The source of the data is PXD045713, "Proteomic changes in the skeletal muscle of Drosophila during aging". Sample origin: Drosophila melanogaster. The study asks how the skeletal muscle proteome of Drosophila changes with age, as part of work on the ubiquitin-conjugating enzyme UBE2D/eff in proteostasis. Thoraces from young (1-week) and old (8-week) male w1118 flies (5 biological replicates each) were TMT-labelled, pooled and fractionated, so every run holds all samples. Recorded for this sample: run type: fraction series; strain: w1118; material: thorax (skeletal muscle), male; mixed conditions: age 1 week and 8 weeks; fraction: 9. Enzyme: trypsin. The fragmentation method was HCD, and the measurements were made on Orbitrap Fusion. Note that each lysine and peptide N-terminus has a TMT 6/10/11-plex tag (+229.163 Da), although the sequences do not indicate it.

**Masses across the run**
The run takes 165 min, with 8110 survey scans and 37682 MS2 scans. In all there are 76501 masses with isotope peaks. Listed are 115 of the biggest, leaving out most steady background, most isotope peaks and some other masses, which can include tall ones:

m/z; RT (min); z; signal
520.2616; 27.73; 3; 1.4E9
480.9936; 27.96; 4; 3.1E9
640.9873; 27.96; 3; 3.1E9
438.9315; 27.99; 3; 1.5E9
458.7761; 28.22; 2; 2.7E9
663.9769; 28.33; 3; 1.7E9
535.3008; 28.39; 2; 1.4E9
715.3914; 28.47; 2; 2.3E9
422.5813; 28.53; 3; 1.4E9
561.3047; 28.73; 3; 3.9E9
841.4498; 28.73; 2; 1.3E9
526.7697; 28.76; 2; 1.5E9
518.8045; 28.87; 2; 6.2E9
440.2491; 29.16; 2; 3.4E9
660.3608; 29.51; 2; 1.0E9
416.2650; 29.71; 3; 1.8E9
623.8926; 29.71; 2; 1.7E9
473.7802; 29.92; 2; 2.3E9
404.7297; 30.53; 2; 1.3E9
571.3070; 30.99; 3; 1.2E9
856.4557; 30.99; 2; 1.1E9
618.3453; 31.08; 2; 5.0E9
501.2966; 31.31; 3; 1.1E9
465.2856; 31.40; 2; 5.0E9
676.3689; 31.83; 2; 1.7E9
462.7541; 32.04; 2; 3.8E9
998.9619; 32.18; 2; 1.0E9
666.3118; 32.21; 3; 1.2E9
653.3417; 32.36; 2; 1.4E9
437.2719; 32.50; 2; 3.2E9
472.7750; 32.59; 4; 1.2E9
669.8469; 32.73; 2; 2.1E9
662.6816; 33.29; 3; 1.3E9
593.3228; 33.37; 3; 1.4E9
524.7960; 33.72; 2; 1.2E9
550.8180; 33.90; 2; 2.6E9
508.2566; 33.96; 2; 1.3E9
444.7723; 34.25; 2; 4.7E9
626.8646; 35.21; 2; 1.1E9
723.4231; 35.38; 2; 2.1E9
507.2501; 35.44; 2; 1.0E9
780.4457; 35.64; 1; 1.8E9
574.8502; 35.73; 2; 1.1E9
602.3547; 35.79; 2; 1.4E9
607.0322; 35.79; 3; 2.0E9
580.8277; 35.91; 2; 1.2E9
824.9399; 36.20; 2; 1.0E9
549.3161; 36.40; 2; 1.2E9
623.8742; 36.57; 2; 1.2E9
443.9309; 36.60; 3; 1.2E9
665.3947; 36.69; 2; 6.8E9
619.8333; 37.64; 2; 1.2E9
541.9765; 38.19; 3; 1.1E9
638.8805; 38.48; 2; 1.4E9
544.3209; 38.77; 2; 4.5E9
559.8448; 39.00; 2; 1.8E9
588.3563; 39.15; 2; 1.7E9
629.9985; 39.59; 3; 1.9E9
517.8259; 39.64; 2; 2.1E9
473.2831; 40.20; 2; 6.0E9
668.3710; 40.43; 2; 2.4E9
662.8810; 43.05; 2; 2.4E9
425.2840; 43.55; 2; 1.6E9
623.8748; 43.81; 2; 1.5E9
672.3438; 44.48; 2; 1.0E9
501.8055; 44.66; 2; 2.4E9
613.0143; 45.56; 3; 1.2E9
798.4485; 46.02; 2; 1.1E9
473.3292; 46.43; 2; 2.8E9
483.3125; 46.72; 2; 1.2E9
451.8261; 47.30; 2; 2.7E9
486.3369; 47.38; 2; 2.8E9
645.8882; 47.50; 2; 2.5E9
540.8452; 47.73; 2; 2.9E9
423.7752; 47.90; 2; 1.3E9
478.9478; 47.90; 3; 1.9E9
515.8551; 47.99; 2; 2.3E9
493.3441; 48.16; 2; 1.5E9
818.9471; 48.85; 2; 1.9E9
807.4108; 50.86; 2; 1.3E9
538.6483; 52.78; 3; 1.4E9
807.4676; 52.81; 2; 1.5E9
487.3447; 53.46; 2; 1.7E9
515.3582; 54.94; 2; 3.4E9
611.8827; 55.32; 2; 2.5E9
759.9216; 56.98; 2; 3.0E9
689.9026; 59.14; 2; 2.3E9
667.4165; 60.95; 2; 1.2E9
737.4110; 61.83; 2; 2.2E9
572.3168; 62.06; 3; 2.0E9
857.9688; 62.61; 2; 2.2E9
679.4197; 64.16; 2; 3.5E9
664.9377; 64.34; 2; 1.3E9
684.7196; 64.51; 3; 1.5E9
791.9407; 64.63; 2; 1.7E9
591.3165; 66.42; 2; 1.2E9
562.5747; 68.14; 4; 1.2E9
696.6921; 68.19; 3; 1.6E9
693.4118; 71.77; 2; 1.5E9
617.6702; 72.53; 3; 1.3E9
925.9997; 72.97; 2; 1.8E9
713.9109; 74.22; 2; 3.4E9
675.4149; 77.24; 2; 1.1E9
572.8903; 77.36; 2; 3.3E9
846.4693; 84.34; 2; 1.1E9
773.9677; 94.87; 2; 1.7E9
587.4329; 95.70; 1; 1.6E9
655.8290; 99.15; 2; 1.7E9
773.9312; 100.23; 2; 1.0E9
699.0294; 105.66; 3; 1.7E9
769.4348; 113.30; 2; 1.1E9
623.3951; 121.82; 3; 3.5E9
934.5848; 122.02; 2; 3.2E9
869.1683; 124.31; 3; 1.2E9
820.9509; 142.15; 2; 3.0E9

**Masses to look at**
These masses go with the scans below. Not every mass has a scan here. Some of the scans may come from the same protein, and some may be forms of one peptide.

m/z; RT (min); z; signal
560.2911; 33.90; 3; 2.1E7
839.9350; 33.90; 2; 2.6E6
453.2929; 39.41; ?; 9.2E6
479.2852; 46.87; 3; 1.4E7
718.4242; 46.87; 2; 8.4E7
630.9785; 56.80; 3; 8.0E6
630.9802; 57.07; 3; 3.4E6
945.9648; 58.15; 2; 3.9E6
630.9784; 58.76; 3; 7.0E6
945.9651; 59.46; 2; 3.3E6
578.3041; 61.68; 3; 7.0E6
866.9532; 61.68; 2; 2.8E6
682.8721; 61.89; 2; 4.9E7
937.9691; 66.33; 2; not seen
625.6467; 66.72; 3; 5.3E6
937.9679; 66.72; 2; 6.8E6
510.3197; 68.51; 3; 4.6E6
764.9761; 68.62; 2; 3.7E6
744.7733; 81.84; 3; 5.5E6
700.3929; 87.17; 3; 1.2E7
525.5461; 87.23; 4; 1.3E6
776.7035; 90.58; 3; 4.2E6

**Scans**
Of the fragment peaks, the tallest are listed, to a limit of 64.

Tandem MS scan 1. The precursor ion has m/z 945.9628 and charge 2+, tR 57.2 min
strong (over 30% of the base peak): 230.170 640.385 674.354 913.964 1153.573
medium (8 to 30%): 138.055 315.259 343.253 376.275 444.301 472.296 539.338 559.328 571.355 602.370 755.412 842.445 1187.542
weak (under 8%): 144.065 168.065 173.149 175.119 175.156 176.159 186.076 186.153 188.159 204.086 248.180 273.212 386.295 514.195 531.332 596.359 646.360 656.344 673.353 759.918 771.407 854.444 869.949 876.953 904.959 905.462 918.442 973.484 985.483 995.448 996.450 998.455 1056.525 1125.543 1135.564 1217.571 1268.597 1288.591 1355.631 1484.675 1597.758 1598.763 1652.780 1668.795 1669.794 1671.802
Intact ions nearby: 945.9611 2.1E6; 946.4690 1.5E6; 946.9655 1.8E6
Ions assigned:
whole tag: 230.17
a_1: 315.26
b_1: 343.25
y_1: 376.28
a_2: 444.30
b_2: 472.30
a_3: 531.33
y_2: 539.34
b_3: 559.33
y_3: 640.39
a_4: 646.36
b_4-H2O: 656.34
b_4: 674.35
y_4: 755.41
b_5: 771.41
y_5: 842.45
b_6-CH4SO: 854.44
precursor-CH4SO²⁺: 913.96
b_6: 918.44
y_6: 973.48
b_7-CH4SO: 985.48
y_7-CH4SO: 1056.53
y_8-CH4SO: 1153.57
b_9-CH4SO: 1187.54
y_8: 1217.57
y_9-CH4SO: 1268.60
b_10-CH4SO: 1288.59
y_10-CH4SO: 1355.63
y_11-CH4SO: 1484.68
Best match: LESDPM(ox)MSDTYK
P(correct): 0.99
From: Fasciclin-1 (Fas1, P10674)

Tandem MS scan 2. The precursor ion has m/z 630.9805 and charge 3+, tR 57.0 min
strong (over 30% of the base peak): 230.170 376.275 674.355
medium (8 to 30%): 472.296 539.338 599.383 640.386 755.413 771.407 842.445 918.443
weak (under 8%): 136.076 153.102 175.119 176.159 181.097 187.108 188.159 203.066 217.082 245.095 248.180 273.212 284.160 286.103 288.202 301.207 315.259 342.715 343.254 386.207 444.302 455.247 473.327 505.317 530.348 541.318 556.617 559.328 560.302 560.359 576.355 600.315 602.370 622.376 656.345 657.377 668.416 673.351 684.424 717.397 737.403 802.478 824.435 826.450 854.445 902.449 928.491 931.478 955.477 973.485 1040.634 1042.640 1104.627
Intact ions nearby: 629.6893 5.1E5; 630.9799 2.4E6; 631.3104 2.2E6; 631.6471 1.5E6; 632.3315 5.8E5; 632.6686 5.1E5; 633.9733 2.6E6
Same neutral mass as scan 1, at another charge and at about the same time. The peaks in common include that scan's b_5, b_6, y_1, y_2, y_3, y_4, y_5 and y_6.
Ions assigned:
immonium Y: 136.08
SD internal: 203.07
ES internal: 217.08
whole tag: 230.17
PM(ox) internal: 245.10
a_1: 315.26
b_1: 343.25
y_1: 376.28
a_2: 444.30
b_2: 472.30
y_2: 539.34
b_3-H2O: 541.32
b_3: 559.33
y_3-H2O: 622.38
y_3: 640.39
b_4-H2O: 656.35
b_4: 674.36
y_4-H2O: 737.40
y_4: 755.41
b_5: 771.41
y_5-H2O: 824.44
y_5: 842.45
b_6-CH4SO: 854.45
b_6: 918.44
y_6-H2O: 955.48
y_6: 973.49
Best match: LESDPM(ox)MSDTYK
P(correct): 0.98
From: Fasciclin-1 (Fas1, P10674)

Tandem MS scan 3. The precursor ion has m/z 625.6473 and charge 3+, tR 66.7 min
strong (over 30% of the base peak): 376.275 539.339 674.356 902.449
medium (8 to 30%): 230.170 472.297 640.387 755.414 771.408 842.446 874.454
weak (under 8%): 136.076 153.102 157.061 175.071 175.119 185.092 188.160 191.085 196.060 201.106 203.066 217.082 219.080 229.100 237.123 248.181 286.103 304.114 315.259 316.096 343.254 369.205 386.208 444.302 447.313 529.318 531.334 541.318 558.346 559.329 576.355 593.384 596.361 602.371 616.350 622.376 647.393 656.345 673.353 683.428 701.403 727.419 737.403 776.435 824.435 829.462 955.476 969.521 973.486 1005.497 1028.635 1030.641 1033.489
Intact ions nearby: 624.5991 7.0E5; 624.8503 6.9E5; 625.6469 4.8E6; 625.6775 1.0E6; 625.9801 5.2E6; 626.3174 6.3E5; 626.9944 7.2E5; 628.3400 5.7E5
Compared with scan 1, this peptide measures about 15.99 Da lighter. Recurring here: scan 1's b_4, b_5, y_1, y_2, y_3, y_4, y_5 and y_6. Shifted by that mass: that scan's b_6 to 902.45.
Ions assigned:
immonium Y: 136.08
SD-CO internal: 175.07
MS-CO internal: 191.09
PM-CO internal: 201.11
SD internal: 203.07
ES internal: 217.08
MS internal: 219.08
PM internal: 229.10
whole tag: 230.17
SDT-H2O internal: 286.10
SDT internal: 304.11
a_1: 315.26
b_1: 343.25
y_4-H2O²⁺: 369.21
y_1: 376.28
a_2: 444.30
b_2: 472.30
a_3: 531.33
y_2: 539.34
b_3-H2O: 541.32
b_3: 559.33
y_3-H2O: 622.38
y_3: 640.39
b_4-H2O: 656.35
b_4: 674.36
y_4-H2O: 737.40
y_4: 755.41
b_5: 771.41
y_5-H2O: 824.44
y_5: 842.45
a_6: 874.45
b_6: 902.45
y_6-H2O: 955.48
y_6: 973.49
a_7: 1005.50
b_7: 1033.49
Best match: LESDPMMSDTYK
P(correct): 0.99
From: Fasciclin-1 (Fas1, P10674)

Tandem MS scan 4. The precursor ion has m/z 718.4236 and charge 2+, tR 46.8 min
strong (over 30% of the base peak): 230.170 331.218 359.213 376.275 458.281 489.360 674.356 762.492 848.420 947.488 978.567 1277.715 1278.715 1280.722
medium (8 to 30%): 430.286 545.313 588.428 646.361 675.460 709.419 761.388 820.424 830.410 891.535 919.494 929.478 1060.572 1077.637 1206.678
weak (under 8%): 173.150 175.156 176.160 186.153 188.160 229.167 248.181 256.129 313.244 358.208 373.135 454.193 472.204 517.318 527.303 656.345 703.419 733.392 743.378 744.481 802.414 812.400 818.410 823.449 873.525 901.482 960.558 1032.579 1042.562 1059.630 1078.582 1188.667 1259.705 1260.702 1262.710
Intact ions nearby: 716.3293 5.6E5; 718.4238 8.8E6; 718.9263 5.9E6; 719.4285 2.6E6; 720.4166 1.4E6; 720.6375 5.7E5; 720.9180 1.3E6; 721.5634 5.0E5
Ions assigned:
whole tag: 230.17
a_1: 331.22
b_1: 359.21
y_1: 376.28
a_2: 430.29
b_2: 458.28
y_2: 489.36
a_3: 517.32
b_3-H2O: 527.30
b_3: 545.31
y_3: 588.43
a_4: 646.36
b_4-H2O: 656.35
b_4: 674.36
y_4: 675.46
precursor-H2O²⁺: 709.42
a_5: 733.39
b_5-H2O: 743.38
y_5-H2O: 744.48
b_5: 761.39
y_5: 762.49
a_6: 820.42
b_6-H2O: 830.41
b_6: 848.42
y_6-H2O: 873.53
y_6: 891.54
a_7: 919.49
b_7-H2O: 929.48
b_7: 947.49
y_7-H2O: 960.56
y_7: 978.57
a_8: 1032.58
b_8-H2O: 1042.56
y_8-H2O: 1059.63
b_8: 1060.57
y_8: 1077.64
Best match: EVSESSVLK
P(correct): 0.99
From: SAXO downstream of blistered (Sdb, A1Z9M5)

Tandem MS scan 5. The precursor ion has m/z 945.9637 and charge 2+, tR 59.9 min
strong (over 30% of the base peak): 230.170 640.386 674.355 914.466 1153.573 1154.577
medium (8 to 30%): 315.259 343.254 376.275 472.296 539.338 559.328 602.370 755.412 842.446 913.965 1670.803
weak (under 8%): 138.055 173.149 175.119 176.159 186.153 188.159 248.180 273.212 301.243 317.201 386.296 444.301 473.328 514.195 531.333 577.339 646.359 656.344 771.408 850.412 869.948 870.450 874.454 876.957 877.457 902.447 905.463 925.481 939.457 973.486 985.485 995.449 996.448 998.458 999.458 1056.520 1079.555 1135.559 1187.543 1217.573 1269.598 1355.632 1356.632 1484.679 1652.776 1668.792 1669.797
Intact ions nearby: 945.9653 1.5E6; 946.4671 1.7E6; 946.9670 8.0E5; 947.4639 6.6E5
The same precursor as scan 1, but 3 min later. The peaks in common include scan 1's b_5, y_1, y_2, y_3, y_4, y_5, y_6 and y_8.
Ions assigned:
whole tag: 230.17
a_1: 315.26
b_1: 343.25
y_1: 376.28
a_2: 444.30
b_2: 472.30
a_3: 531.33
y_2: 539.34
b_3: 559.33
y_3: 640.39
a_4: 646.36
b_4-H2O: 656.34
b_4: 674.36
y_4: 755.41
b_5: 771.41
y_5: 842.45
precursor-CH4SO²⁺: 913.97
precursor-CH4SO²⁺ iso1: 914.47
y_6: 973.49
b_7-CH4SO: 985.49
y_7-CH4SO: 1056.52
y_8-CH4SO: 1153.57
y_8-CH4SO iso1: 1154.58
b_9-CH4SO: 1187.54
y_8: 1217.57
y_10-CH4SO: 1355.63
y_10-CH4SO iso1: 1356.63
y_11-CH4SO: 1484.68
Best match: LESDPM(ox)MSDTYK
P(correct): 0.55
Next best: LESDPMM(ox)SDTYK (confidence 0.40)
From: Fasciclin-1 (Fas1, P10674)

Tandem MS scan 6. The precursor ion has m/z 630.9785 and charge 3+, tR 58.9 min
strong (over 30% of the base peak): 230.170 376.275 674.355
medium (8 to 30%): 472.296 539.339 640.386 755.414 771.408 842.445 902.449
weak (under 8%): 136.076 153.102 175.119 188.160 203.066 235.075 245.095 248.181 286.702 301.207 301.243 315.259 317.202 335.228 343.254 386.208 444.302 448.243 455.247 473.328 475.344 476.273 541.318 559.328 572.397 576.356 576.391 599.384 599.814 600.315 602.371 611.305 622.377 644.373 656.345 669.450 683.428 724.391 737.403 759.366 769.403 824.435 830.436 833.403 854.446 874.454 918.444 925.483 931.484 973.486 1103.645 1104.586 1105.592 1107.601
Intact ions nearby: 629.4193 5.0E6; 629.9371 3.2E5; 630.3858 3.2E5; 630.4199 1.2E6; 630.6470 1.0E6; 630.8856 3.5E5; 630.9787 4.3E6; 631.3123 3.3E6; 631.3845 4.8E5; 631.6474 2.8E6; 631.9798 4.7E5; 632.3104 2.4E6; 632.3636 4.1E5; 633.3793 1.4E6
The same neutral mass as scan 1, in a different charge state, but 2 min later. Shared peaks include that scan's b_5, b_6, y_1, y_2, y_3, y_4, y_5 and y_6.
Ions assigned:
immonium Y: 136.08
SD internal: 203.07
whole tag: 230.17
PM(ox) internal: 245.10
a_1: 315.26
b_1: 343.25
y_1: 376.28
a_2: 444.30
b_2: 472.30
y_2: 539.34
b_3-H2O: 541.32
b_3: 559.33
y_3-H2O: 622.38
y_3: 640.39
b_4-H2O: 656.35
b_4: 674.36
y_4-H2O: 737.40
y_4: 755.41
b_5: 771.41
y_5-H2O: 824.44
y_5: 842.45
b_6-CH4SO: 854.45
b_6: 918.44
y_6: 973.49
Best match: LESDPM(ox)MSDTYK
P(correct): 0.85
Next best: LESDPMM(ox)SDTYK (confidence 0.10)
From: Fasciclin-1 (Fas1, P10674)

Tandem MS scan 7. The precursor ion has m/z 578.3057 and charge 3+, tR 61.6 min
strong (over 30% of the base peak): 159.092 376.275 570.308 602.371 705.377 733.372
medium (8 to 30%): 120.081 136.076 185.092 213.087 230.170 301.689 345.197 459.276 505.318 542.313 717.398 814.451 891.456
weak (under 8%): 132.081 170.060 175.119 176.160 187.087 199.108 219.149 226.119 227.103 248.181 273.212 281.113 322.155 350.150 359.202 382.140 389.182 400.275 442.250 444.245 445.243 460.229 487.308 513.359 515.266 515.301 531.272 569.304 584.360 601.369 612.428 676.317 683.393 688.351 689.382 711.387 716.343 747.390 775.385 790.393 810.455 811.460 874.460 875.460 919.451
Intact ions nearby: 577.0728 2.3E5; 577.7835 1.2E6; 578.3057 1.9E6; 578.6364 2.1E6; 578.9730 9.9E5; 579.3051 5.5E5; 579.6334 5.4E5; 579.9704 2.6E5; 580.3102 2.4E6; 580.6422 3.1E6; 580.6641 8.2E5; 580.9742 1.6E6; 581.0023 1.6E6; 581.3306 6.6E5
Ions assigned:
immonium Y: 136.08
immonium W: 159.09
PD-CO internal: 185.09
PE-CO internal: 199.11
PD internal: 213.09
PQ internal: 226.12
PE internal: 227.10
whole tag: 230.17
y_3²⁺: 301.69
YW-CO internal: 322.16
b_1: 345.20
YW internal: 350.15
y_4²⁺: 359.20
y_1: 376.28
PQY internal: 389.18
b_2: 442.25
y_2-H2O: 487.31
y_2: 505.32
a_3: 542.31
b_3: 570.31
y_3-H2O: 584.36
y_3: 602.37
a_4: 705.38
b_4-NH3: 716.34
y_4: 717.40
b_4: 733.37
y_5: 814.45
a_5: 891.46
b_5: 919.45
Best match: DPQYWPDPEK
P(correct): 0.99
From: Probable cytochrome P450 6w1 (Cyp6w1, Q9V9L1)

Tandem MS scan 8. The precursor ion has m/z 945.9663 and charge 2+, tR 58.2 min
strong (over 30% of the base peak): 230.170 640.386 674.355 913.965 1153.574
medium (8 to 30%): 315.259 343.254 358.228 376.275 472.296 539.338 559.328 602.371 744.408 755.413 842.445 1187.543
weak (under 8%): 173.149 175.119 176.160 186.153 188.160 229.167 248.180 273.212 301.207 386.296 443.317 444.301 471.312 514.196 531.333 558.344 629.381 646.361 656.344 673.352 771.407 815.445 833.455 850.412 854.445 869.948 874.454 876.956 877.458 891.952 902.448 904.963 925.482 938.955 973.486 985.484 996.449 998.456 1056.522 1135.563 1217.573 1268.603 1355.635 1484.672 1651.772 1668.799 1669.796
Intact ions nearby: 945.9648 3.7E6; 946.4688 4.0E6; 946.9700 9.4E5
Same neutral mass as scan 2, at another charge. A modification may sit on another residue here, which would move the fragments between the two sites. Recurring here: scan 2's b_3, b_4, b_5, y_1, y_2, y_3, y_4 and y_5.
Ions assigned:
whole tag: 230.17
a_1: 315.26
b_1: 343.25
y_1: 376.28
a_2: 444.30
b_2: 472.30
a_3: 531.33
y_2: 539.34
b_3: 559.33
y_3: 640.39
a_4: 646.36
b_4-H2O: 656.34
b_4: 674.36
y_4: 755.41
b_5: 771.41
y_5: 842.45
a_6: 874.45
b_6: 902.45
precursor-CH4SO²⁺: 913.97
y_6-CH4SO: 925.48
b_7-CH4SO: 985.48
y_7-CH4SO: 1056.52
y_8-CH4SO: 1153.57
b_9-CH4SO: 1187.54
y_8: 1217.57
y_9-CH4SO: 1268.60
y_10-CH4SO: 1355.64
y_11-CH4SO: 1484.67
Best match: LESDPMM(ox)SDTYK
P(correct): 0.55
Next best: LESDPM(ox)MSDTYK (confidence 0.45)
From: Fasciclin-1 (Fas1, P10674)

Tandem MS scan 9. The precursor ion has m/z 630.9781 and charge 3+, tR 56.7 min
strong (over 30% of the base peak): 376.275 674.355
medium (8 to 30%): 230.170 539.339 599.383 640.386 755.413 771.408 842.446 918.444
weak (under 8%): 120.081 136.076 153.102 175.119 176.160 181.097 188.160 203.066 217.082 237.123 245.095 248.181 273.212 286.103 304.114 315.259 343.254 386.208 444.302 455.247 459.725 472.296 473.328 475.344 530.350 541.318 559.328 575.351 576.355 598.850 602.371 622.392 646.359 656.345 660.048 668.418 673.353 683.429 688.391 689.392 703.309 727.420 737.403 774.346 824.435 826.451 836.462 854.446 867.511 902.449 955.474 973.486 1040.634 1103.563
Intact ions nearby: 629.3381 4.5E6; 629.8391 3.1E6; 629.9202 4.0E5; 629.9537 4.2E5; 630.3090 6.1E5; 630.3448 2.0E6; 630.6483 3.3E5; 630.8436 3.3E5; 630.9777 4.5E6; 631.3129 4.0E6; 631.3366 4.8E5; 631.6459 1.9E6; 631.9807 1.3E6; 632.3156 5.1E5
Same precursor as scan 6, but 2 min earlier. The peaks in common include that scan's b_5, b_6, y_1, y_2, y_3, y_4, y_5 and y_6.
Ions assigned:
immonium Y: 136.08
SD internal: 203.07
ES internal: 217.08
whole tag: 230.17
PM(ox) internal: 245.10
SDT-H2O internal: 286.10
SDT internal: 304.11
a_1: 315.26
b_1: 343.25
y_1: 376.28
a_2: 444.30
b_2: 472.30
y_2: 539.34
b_3-H2O: 541.32
b_3: 559.33
y_3: 640.39
a_4: 646.36
b_4-H2O: 656.35
b_4: 674.36
y_4-H2O: 737.40
y_4: 755.41
b_5: 771.41
y_5-H2O: 824.44
y_5: 842.45
b_6-CH4SO: 854.45
b_6: 918.44
y_6-H2O: 955.47
y_6: 973.49
Best match: LESDPM(ox)MSDTYK
P(correct): 0.99
From: Fasciclin-1 (Fas1, P10674)

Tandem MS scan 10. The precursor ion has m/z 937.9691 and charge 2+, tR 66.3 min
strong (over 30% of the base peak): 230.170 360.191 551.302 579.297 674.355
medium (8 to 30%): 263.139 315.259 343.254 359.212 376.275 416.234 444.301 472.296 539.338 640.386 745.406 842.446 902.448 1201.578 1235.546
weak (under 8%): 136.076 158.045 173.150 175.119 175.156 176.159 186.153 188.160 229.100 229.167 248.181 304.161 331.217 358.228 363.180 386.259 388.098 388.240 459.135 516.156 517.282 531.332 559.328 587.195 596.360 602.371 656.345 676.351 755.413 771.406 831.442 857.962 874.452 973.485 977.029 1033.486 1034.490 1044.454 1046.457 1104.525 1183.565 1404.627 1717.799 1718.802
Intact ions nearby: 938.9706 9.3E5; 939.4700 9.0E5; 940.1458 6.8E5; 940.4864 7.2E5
The same neutral mass as scan 3, at another charge and at about the same time. The peaks in common include scan 3's b_6, b_7, y_1, y_2, y_3, y_4, y_5 and y_6.
Ions assigned:
immonium Y: 136.08
PM internal: 229.10
whole tag: 230.17
a_1: 315.26
b_1: 343.25
y_1: 376.28
a_2: 444.30
b_2: 472.30
a_3: 531.33
y_2: 539.34
b_3: 559.33
y_3: 640.39
b_4-H2O: 656.35
b_4: 674.36
y_4: 755.41
b_5: 771.41
y_5: 842.45
a_6: 874.45
b_6: 902.45
y_6: 973.49
b_7: 1033.49
b_7 iso1: 1034.49
y_7: 1104.53
y_8-H2O: 1183.57
y_8: 1201.58
b_9: 1235.55
Best match: LESDPMMSDTYK
P(correct): 0.99
From: Fasciclin-1 (Fas1, P10674)

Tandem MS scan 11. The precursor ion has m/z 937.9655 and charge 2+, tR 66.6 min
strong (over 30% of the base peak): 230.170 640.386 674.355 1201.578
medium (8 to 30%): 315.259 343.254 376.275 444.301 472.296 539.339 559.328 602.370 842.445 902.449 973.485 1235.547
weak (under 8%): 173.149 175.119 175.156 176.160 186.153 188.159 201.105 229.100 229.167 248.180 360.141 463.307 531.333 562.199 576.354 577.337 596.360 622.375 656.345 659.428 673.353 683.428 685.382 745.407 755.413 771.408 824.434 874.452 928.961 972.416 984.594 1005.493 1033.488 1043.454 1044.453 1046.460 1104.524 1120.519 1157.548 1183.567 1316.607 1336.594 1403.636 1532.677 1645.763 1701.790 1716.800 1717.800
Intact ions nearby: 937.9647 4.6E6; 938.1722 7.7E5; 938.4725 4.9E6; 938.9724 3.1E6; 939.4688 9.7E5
Same neutral mass as scan 3, in a different charge state and at about the same time. Recurring here: scan 3's b_6, b_7, y_1, y_2, y_3, y_4, y_5 and y_6.
Ions assigned:
PM-CO internal: 201.11
PM internal: 229.10
whole tag: 230.17
a_1: 315.26
b_1: 343.25
PMM internal: 360.14
y_1: 376.28
a_2: 444.30
b_2: 472.30
a_3: 531.33
y_2: 539.34
b_3: 559.33
PMMSD internal: 562.20
y_3-H2O: 622.38
y_3: 640.39
b_4-H2O: 656.35
b_4: 674.36
y_4: 755.41
b_5: 771.41
y_5-H2O: 824.43
y_5: 842.45
a_6: 874.45
b_6: 902.45
precursor-H2O²⁺: 928.96
y_6: 973.49
a_7: 1005.49
b_7: 1033.49
y_7: 1104.52
b_8: 1120.52
y_8-H2O: 1183.57
y_8: 1201.58
b_9: 1235.55
y_9: 1316.61
b_10: 1336.59
y_10: 1403.64
y_11: 1532.68
Best match: LESDPMMSDTYK
P(correct): 0.99
From: Fasciclin-1 (Fas1, P10674)

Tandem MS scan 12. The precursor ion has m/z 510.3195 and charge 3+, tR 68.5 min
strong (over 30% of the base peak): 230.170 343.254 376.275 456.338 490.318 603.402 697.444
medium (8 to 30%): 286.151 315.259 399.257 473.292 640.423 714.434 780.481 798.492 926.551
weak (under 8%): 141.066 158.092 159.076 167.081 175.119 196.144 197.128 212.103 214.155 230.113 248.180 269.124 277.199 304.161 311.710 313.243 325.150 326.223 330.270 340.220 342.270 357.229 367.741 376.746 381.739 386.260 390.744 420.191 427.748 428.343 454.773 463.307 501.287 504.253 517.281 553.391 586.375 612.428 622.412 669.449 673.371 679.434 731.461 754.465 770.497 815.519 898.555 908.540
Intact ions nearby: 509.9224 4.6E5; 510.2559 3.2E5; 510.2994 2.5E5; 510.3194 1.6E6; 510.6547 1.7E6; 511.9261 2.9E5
Ions assigned:
GT-H2O internal: 141.07
GT internal: 159.08
TQ-H2O internal: 212.10
TQ internal: 230.11
whole tag: 230.17
a_1: 315.26
b_1: 343.25
y_1: 376.28
a_2: 428.34
b_2: 456.34
y_2-NH3: 473.29
y_2: 490.32
b_3: 553.39
y_3-NH3: 586.38
y_3: 603.40
a_4: 612.43
b_4-H2O: 622.41
b_4: 640.42
a_5: 669.45
b_5-H2O: 679.43
b_5: 697.44
y_4-NH3: 714.43
y_4: 731.46
a_6: 770.50
b_6-H2O: 780.48
b_6: 798.49
a_7: 898.56
b_7-H2O: 908.54
b_7: 926.55
Best match: ILPSGTQLNK
P(correct): 0.99
From: Trans-1,2-dihydrobenzene-1,2-diol dehydrogenase (BVRA, M9PE54)

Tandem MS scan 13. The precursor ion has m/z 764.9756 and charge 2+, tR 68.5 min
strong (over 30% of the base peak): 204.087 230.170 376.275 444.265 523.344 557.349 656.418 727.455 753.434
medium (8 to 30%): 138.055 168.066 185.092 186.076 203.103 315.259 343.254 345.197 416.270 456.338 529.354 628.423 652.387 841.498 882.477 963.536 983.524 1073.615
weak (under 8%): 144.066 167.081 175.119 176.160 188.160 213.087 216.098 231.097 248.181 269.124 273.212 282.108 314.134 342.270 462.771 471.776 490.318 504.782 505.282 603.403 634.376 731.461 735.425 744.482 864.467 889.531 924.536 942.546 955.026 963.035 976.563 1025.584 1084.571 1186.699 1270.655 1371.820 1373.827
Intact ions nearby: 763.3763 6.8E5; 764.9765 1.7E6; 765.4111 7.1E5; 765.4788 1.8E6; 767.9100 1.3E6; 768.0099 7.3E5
The same neutral mass as scan 12, at another charge and at about the same time. Shared peaks include that scan's b_1, b_2, y_1, y_2, y_3 and y_4.
Ions assigned:
whole tag: 230.17
a_1: 315.26
b_1: 343.25
y_1: 376.28
b_2: 456.34
y_2: 490.32
y_3: 603.40
y_4: 731.46
y_6: 889.53
y_7: 976.56
y_8: 1073.62
y_9: 1186.70
Best match: ILPSGTQLNK
P(correct): 0.99
From: Trans-1,2-dihydrobenzene-1,2-diol dehydrogenase (BVRA, M9PE54)

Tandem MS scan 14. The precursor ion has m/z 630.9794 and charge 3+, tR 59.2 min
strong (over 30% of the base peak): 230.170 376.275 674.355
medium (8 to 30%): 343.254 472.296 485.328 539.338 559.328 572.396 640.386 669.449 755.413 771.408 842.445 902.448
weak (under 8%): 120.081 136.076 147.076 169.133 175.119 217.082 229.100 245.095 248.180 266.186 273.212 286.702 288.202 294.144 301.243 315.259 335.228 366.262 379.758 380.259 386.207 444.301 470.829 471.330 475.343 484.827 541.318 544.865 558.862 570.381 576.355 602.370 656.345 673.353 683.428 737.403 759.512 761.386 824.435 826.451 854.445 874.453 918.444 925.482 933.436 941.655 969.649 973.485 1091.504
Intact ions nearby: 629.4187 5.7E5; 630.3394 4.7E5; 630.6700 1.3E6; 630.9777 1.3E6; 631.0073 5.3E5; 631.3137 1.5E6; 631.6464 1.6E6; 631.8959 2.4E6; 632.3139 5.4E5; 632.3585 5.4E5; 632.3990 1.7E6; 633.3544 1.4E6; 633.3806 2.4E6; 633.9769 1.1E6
Same precursor as scan 6 and at about the same time. Shared peaks include that scan's b_5, b_6, y_1, y_2, y_3, y_4, y_5 and y_6.
Ions assigned:
immonium Y: 136.08
ES internal: 217.08
whole tag: 230.17
PM(ox) internal: 245.10
a_1: 315.26
b_1: 343.25
y_1: 376.28
a_2: 444.30
b_2: 472.30
y_2: 539.34
b_3-H2O: 541.32
b_3: 559.33
y_3: 640.39
b_4-H2O: 656.35
b_4: 674.36
y_4-H2O: 737.40
y_4: 755.41
b_5: 771.41
y_5-H2O: 824.44
y_5: 842.45
b_6-CH4SO: 854.45
b_6: 918.44
y_6: 973.49
Best match: LESDPM(ox)MSDTYK
P(correct): 0.85
Next best: LESDPMM(ox)SDTYK (confidence 0.15)
From: Fasciclin-1 (Fas1, P10674)

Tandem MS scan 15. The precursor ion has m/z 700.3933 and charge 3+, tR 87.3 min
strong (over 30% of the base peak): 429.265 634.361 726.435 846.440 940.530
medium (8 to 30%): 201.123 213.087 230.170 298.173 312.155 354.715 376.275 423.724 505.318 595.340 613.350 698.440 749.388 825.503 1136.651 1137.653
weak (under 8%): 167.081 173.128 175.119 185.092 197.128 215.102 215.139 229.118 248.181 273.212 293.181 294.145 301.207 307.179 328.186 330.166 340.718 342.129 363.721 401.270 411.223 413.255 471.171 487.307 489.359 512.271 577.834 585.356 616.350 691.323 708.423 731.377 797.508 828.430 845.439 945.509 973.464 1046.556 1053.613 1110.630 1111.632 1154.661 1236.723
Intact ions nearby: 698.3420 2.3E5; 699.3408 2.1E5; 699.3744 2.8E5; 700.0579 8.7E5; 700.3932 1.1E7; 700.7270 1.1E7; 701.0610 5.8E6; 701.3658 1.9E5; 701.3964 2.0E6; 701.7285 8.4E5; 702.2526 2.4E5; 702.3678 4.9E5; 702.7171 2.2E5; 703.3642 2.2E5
Ions assigned:
PS-H2O internal: 167.08
SL-CO internal: 173.13
PS internal: 185.09
VP internal: 197.13
SL internal: 201.12
PD internal: 213.09
VD internal: 215.10
IT internal: 215.14
DI internal: 229.12
whole tag: 230.17
a_1: 273.21
PSL internal: 298.17
b_1: 301.21
VPD internal: 312.16
LVD internal: 328.19
DIT internal: 330.17
PDE internal: 342.13
y_1: 376.28
a_2: 401.27
y_5²⁺: 423.72
b_2: 429.27
PDEE internal: 471.17
y_2-H2O: 487.31
y_2: 505.32
PSLVD internal: 512.27
a_4: 585.36
b_4-H2O: 595.34
b_4: 613.35
y_3-H2O: 616.35
y_3: 634.36
a_5: 698.44
b_5-H2O: 708.42
b_5: 726.44
y_4-H2O: 731.38
y_4: 749.39
a_6: 797.51
b_6: 825.50
y_5-H2O: 828.43
y_5: 846.44
b_7: 940.53
y_6: 945.51
y_7: 1046.56
b_8: 1053.61
b_9-H2O: 1136.65
b_9-H2O iso1: 1137.65
b_9: 1154.66
Best match: AQPSLVDITVPDEEK
P(correct): 0.99
From: protein-serine/threonine phosphatase (PpD3, Q9VH81)

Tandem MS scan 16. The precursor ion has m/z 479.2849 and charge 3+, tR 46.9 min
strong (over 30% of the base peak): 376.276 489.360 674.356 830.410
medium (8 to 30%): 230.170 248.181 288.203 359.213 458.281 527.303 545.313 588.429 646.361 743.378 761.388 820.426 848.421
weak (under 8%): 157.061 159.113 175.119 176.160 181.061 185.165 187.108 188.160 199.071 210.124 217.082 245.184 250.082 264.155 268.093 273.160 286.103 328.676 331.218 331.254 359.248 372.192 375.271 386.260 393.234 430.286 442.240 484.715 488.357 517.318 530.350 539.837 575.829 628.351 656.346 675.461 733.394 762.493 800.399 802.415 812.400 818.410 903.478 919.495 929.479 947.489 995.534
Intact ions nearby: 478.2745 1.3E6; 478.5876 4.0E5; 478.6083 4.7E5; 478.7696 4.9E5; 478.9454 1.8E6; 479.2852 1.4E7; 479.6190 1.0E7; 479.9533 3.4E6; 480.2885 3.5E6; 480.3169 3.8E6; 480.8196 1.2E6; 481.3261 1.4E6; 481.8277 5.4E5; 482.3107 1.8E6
The same neutral mass as scan 4, in a different charge state and at about the same time. Shared peaks include that scan's b_5, b_6, b_7, y_1, y_2, y_3, y_4 and y_5.
Ions assigned:
VS-CO internal: 159.11
VS internal: 187.11
SE-H2O internal: 199.07
SE internal: 217.08
whole tag: 230.17
y_2²⁺: 245.18
a_1: 331.22
b_1: 359.21
y_1-NH3: 359.25
y_1: 376.28
a_2: 430.29
b_2: 458.28
y_2: 489.36
a_3: 517.32
b_3-H2O: 527.30
b_3: 545.31
y_3: 588.43
a_4: 646.36
b_4-H2O: 656.35
b_4: 674.36
y_4: 675.46
a_5: 733.39
b_5-H2O: 743.38
b_5: 761.39
y_5: 762.49
a_6: 820.43
b_6-H2O: 830.41
b_6: 848.42
a_7: 919.50
b_7-H2O: 929.48
b_7: 947.49
Best match: EVSESSVLK
P(correct): 0.99
From: SAXO downstream of blistered (Sdb, A1Z9M5)

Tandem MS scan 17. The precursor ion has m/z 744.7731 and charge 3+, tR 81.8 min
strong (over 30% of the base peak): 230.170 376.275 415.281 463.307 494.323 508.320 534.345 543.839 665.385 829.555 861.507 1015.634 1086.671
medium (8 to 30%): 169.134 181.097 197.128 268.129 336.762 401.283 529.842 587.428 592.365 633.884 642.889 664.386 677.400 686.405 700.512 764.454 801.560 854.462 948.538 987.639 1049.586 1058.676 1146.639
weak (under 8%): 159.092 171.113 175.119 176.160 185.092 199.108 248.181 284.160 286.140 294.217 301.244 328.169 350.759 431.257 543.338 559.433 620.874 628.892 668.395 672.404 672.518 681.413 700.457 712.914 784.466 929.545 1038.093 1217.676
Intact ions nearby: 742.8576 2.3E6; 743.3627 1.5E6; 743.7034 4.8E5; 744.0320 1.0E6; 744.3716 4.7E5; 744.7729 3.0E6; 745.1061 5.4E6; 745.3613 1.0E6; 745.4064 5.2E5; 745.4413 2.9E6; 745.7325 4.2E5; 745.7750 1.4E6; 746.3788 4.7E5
Ions assigned:
immonium W: 159.09
PV-CO internal: 169.13
PT-CO internal: 171.11
PT-H2O internal: 181.10
SP internal: 185.09
PV internal: 197.13
PT internal: 199.11
whole tag: 230.17
PTS-H2O internal: 268.13
SPV internal: 284.16
PTS internal: 286.14
b_1²⁺: 294.22
PVM internal: 328.17
b_2²⁺: 350.76
y_1: 376.28
b_3²⁺: 415.28
y_6²⁺: 431.26
y_2: 463.31
b_4²⁺: 508.32
y_3: 534.35
b_5²⁺: 543.84
a_1: 559.43
b_1: 587.43
b_6²⁺: 592.37
b_7-H2O²⁺: 633.88
b_7²⁺: 642.89
y_4: 665.39
a_2: 672.52
b_8-H2O²⁺: 677.40
b_8²⁺: 686.41
b_2: 700.51
y_5: 764.45
b_10²⁺: 784.47
a_3: 801.56
b_3: 829.56
y_6: 861.51
y_7: 948.54
a_4: 987.64
b_4: 1015.63
y_8: 1049.59
a_5: 1058.68
b_5: 1086.67
y_9: 1146.64
y_10: 1217.68
Best match: KIEWAPTSPVMASK
P(correct): 0.99
From: Probable cytochrome P450 6w1 (Cyp6w1, Q9V9L1)

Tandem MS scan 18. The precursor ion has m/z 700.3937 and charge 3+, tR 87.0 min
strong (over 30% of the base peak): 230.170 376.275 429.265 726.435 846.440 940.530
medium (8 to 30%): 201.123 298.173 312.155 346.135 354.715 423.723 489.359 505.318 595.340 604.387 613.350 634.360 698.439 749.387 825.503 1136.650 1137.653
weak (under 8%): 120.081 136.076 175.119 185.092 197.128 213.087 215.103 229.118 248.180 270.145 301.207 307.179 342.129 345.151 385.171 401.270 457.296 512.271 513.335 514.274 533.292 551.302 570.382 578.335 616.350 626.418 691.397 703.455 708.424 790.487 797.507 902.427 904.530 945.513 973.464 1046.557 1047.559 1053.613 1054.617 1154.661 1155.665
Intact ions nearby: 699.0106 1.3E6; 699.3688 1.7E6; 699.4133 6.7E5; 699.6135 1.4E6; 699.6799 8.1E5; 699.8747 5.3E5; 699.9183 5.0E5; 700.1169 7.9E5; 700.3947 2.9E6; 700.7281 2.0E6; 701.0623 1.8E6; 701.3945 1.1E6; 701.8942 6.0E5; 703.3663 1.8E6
Same precursor as scan 15 and at about the same time. The peaks in common include scan 15's y_1, y_2, y_3, y_4, y_5, y_5²⁺, y_6 and y_7.
Ions assigned:
PS internal: 185.09
VP internal: 197.13
SL internal: 201.12
PD internal: 213.09
VD internal: 215.10
DI internal: 229.12
whole tag: 230.17
PSL internal: 298.17
b_1: 301.21
VPD internal: 312.16
PDE internal: 342.13
y_1: 376.28
a_2: 401.27
y_5²⁺: 423.72
b_2: 429.27
y_2: 505.32
PSLVD internal: 512.27
b_4-H2O: 595.34
b_4: 613.35
y_3-H2O: 616.35
y_3: 634.36
a_5: 698.44
b_5-H2O: 708.42
b_5: 726.44
y_4: 749.39
a_6: 797.51
b_6: 825.50
y_5: 846.44
b_7: 940.53
y_6: 945.51
y_7: 1046.56
y_7 iso1: 1047.56
b_8: 1053.61
b_8 iso1: 1054.62
b_9-H2O: 1136.65
b_9-H2O iso1: 1137.65
b_9: 1154.66
b_9 iso1: 1155.67
Best match: AQPSLVDITVPDEEK
P(correct): 0.99
From: protein-serine/threonine phosphatase (PpD3, Q9VH81)

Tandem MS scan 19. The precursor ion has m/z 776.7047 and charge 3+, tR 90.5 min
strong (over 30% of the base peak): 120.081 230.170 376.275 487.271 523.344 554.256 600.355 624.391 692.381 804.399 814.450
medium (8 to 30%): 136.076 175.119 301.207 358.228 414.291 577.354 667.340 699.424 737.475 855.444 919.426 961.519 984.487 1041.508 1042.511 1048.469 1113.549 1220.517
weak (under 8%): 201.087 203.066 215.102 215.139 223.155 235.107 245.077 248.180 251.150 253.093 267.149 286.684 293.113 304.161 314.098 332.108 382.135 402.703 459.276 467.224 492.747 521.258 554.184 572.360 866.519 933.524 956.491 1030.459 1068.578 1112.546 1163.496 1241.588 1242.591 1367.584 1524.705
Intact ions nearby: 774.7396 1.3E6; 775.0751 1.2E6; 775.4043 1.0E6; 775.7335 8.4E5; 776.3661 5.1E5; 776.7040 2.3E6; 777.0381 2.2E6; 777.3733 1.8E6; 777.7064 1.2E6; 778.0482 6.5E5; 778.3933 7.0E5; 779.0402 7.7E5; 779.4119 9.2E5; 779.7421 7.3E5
Ions assigned:
immonium F: 120.08
immonium Y: 136.08
y_1: 175.12
VD internal: 215.10
HI-CO internal: 223.16
whole tag: 230.17
DE internal: 245.08
HI internal: 251.15
DH internal: 253.09
YE internal: 293.11
y_2: 304.16
b_1: 358.23
EDH internal: 382.14
y_6²⁺: 402.70
a_2: 459.28
y_3: 467.22
b_2: 487.27
y_4: 554.26
a_3: 572.36
b_3: 600.36
y_5: 667.34
b_4: 699.42
y_6: 804.40
b_5: 814.45
y_7: 919.43
a_6: 933.52
b_6: 961.52
y_8-H2O: 1030.46
y_8: 1048.47
y_9: 1163.50
y_10: 1220.52
y_11: 1367.58
b_11: 1524.71
Best match: QEIVDFFGDEDHISYER
P(correct): 0.99
From: Probable cytochrome P450 6w1 (Cyp6w1, Q9V9L1)

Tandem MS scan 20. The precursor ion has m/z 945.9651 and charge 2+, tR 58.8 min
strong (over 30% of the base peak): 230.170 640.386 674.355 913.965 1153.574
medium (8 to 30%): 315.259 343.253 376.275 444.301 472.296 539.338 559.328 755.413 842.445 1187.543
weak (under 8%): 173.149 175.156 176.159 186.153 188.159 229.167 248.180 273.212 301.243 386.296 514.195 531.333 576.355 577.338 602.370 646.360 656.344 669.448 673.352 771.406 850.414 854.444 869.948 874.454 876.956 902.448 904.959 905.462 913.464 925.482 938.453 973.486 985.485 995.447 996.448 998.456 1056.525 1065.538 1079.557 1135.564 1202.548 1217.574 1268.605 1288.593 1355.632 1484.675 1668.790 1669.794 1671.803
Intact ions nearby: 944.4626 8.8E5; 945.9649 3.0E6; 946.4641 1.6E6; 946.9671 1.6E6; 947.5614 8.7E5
Same neutral mass as scan 14, at another charge and at about the same time. A modification may sit on another residue here, which would move the fragments between the two sites. Recurring here: scan 14's b_3, b_4, b_5, y_1, y_2, y_3, y_4 and y_5.
Ions assigned:
whole tag: 230.17
a_1: 315.26
b_1: 343.25
y_1: 376.28
a_2: 444.30
b_2: 472.30
a_3: 531.33
y_2: 539.34
b_3: 559.33
y_3: 640.39
a_4: 646.36
b_4-H2O: 656.34
b_4: 674.36
y_4: 755.41
b_5: 771.41
y_5: 842.45
a_6: 874.45
b_6: 902.45
precursor-CH4SO²⁺: 913.97
y_6-CH4SO: 925.48
b_7-CH4SO: 985.49
y_7-CH4SO: 1056.53
y_8-CH4SO: 1153.57
b_9-CH4SO: 1187.54
y_8: 1217.57
y_9-CH4SO: 1268.61
b_10-CH4SO: 1288.59
y_10-CH4SO: 1355.63
y_11-CH4SO: 1484.68
Best match: LESDPMM(ox)SDTYK
P(correct): 0.60
Next best: LESDPM(ox)MSDTYK (confidence 0.40)
From: Fasciclin-1 (Fas1, P10674)

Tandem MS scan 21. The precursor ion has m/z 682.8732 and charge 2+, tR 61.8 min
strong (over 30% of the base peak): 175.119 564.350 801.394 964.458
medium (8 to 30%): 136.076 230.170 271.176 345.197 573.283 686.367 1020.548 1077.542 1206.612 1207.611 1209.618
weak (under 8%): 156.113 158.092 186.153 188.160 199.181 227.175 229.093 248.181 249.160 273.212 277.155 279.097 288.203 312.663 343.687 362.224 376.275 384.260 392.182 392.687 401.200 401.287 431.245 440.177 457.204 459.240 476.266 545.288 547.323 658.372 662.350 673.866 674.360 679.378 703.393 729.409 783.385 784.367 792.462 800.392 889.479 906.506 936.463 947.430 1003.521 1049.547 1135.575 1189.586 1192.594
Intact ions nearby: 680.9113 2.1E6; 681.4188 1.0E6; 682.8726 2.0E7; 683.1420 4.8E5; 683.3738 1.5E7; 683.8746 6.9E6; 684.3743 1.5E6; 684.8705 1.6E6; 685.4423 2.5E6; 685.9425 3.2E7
Ions assigned:
immonium Y: 136.08
y_1-NH3: 158.09
y_1: 175.12
II-CO internal: 199.18
II internal: 227.18
NN internal: 229.09
whole tag: 230.17
YI-CO internal: 249.16
y_2-NH3: 271.18
YI internal: 277.16
DY internal: 279.10
y_2: 288.20
b_1: 345.20
y_3-NH3: 384.26
LDY internal: 392.18
y_3: 401.29
a_2: 431.25
NNLD internal: 457.20
b_2: 459.24
a_3: 545.29
y_4-NH3: 547.32
y_4: 564.35
b_3: 573.28
a_4: 658.37
y_5-NH3: 662.35
precursor-H2O²⁺: 673.87
precursor-NH3²⁺: 674.36
y_5: 679.38
b_4: 686.37
b_5-H2O: 783.39
b_5-NH3: 784.37
y_6: 792.46
b_5: 801.39
y_7-NH3: 889.48
y_7: 906.51
a_6: 936.46
b_6-NH3: 947.43
b_6: 964.46
y_8-NH3: 1003.52
y_8: 1020.55
a_7: 1049.55
b_7: 1077.54
Best match: DNNLDYIIR
P(correct): 0.99
From: protein-serine/threonine phosphatase (PpD3, Q9VH81)

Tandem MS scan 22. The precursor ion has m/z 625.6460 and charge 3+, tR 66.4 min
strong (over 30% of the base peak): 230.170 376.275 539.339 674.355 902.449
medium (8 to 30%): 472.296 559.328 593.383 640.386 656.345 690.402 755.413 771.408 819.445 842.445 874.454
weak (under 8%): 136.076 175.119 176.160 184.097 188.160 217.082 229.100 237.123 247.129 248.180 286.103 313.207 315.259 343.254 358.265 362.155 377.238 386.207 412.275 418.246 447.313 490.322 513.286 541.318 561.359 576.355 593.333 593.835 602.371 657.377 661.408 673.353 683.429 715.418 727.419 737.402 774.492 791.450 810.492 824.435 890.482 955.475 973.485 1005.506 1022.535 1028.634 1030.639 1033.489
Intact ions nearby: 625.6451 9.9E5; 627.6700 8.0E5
The same neutral mass as scan 11, at another charge and at about the same time. Recurring here: scan 11's b_6, b_7, y_1, y_2, y_3, y_4, y_5 and y_6.
Ions assigned:
immonium Y: 136.08
ES internal: 217.08
PM internal: 229.10
whole tag: 230.17
a_1: 315.26
b_1: 343.25
y_1-H2O: 358.27
y_1: 376.28
b_2: 472.30
y_2: 539.34
b_3-H2O: 541.32
b_3: 559.33
y_3: 640.39
b_4-H2O: 656.35
b_4: 674.36
y_4-H2O: 737.40
y_4: 755.41
b_5: 771.41
y_5-H2O: 824.44
y_5: 842.45
a_6: 874.45
b_6: 902.45
y_6-H2O: 955.48
y_6: 973.49
b_7: 1033.49
Best match: LESDPMMSDTYK
P(correct): 0.99
From: Fasciclin-1 (Fas1, P10674)

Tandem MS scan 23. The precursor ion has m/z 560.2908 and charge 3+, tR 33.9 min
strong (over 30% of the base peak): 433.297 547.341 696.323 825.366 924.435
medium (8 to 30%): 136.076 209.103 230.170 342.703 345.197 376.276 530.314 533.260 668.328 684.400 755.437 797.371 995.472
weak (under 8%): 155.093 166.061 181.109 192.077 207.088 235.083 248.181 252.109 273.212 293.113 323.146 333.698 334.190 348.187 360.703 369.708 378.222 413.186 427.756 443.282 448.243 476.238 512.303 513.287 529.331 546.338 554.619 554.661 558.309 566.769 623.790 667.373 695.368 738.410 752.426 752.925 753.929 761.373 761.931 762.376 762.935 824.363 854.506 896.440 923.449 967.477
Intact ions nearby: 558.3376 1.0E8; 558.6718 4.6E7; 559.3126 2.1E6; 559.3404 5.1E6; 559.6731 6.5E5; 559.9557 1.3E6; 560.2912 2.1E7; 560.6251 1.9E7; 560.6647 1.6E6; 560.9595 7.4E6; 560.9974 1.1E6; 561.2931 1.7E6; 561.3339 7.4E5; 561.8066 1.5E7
Ions assigned:
immonium Y: 136.08
AH-CO internal: 181.11
AH internal: 209.10
whole tag: 230.17
HN internal: 252.11
YE internal: 293.11
AHN internal: 323.15
y_4-NH3²⁺: 334.19
y_4²⁺: 342.70
b_1: 345.20
y_5-NH3²⁺: 369.71
y_1: 376.28
y_5²⁺: 378.22
y_6²⁺: 427.76
y_2: 433.30
a_2: 448.24
b_2: 476.24
y_3-H2O: 529.33
y_3-NH3: 530.31
b_3: 533.26
y_3: 547.34
precursor-NH3³⁺: 554.62
b_8²⁺: 566.77
b_9²⁺: 623.79
y_4-NH3: 667.37
a_4: 668.33
y_4: 684.40
b_4: 696.32
y_5-NH3: 738.41
y_5: 755.44
a_5: 797.37
b_5: 825.37
y_6: 854.51
a_6: 896.44
b_6: 924.44
a_7: 967.48
b_7: 995.47
Best match: DMGYEVAHNGK
P(correct): 0.99
From: protein-serine/threonine phosphatase (PpD3, Q9VH81)

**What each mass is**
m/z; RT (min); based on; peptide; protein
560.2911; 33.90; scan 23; DMGYEVAHNGK; PpD3
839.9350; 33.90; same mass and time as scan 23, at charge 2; DMGYEVAHNGK; PpD3
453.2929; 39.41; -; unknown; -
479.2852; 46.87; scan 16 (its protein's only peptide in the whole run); EVSESSVLK; Sdb (rests on one peptide)
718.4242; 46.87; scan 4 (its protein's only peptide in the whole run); EVSESSVLK; Sdb (rests on one peptide)
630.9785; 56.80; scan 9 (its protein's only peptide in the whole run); LESDPM(ox)MSDTYK; Fas1 (rests on one peptide)
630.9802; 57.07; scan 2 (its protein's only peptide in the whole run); LESDPM(ox)MSDTYK; Fas1 (rests on one peptide)
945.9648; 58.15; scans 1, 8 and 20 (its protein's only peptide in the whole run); LESDPM(ox)MSDTYK; Fas1 (rests on one peptide)
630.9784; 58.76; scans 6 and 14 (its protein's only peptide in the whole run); LESDPM(ox)MSDTYK (site uncertain); Fas1 (rests on one peptide)
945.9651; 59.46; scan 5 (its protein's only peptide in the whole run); LESDPM(ox)MSDTYK (site uncertain); Fas1 (rests on one peptide)
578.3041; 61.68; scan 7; DPQYWPDPEK; Cyp6w1
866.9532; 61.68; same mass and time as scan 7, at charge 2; DPQYWPDPEK; Cyp6w1
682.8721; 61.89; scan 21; DNNLDYIIR; PpD3
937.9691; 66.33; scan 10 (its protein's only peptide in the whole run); LESDPMMSDTYK; Fas1 (rests on one peptide)
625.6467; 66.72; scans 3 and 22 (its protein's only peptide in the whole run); LESDPMMSDTYK; Fas1 (rests on one peptide)
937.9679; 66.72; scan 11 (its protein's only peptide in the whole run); LESDPMMSDTYK; Fas1 (rests on one peptide)
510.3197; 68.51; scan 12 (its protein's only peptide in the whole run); ILPSGTQLNK; BVRA (rests on one peptide)
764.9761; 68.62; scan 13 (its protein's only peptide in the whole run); ILPSGTQLNK; BVRA (rests on one peptide)
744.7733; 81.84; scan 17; KIEWAPTSPVMASK; Cyp6w1
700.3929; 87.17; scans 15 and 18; AQPSLVDITVPDEEK; PpD3
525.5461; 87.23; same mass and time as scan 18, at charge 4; AQPSLVDITVPDEEK; PpD3
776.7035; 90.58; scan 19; QEIVDFFGDEDHISYER; Cyp6w1

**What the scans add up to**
- Scans 7, 17 and 19: 3 peptides of Probable cytochrome P450 6w1 (Cyp6w1, Q9V9L1). These scans cover residues 333-349, 412-421 and 482-495 of its 514 residues.
- Scans 15, 18, 21 and 23: 3 peptides of protein-serine/threonine phosphatase (PpD3, Q9VH81). These scans cover residues 244-258, 439-447 and 453-463 of its 520 residues.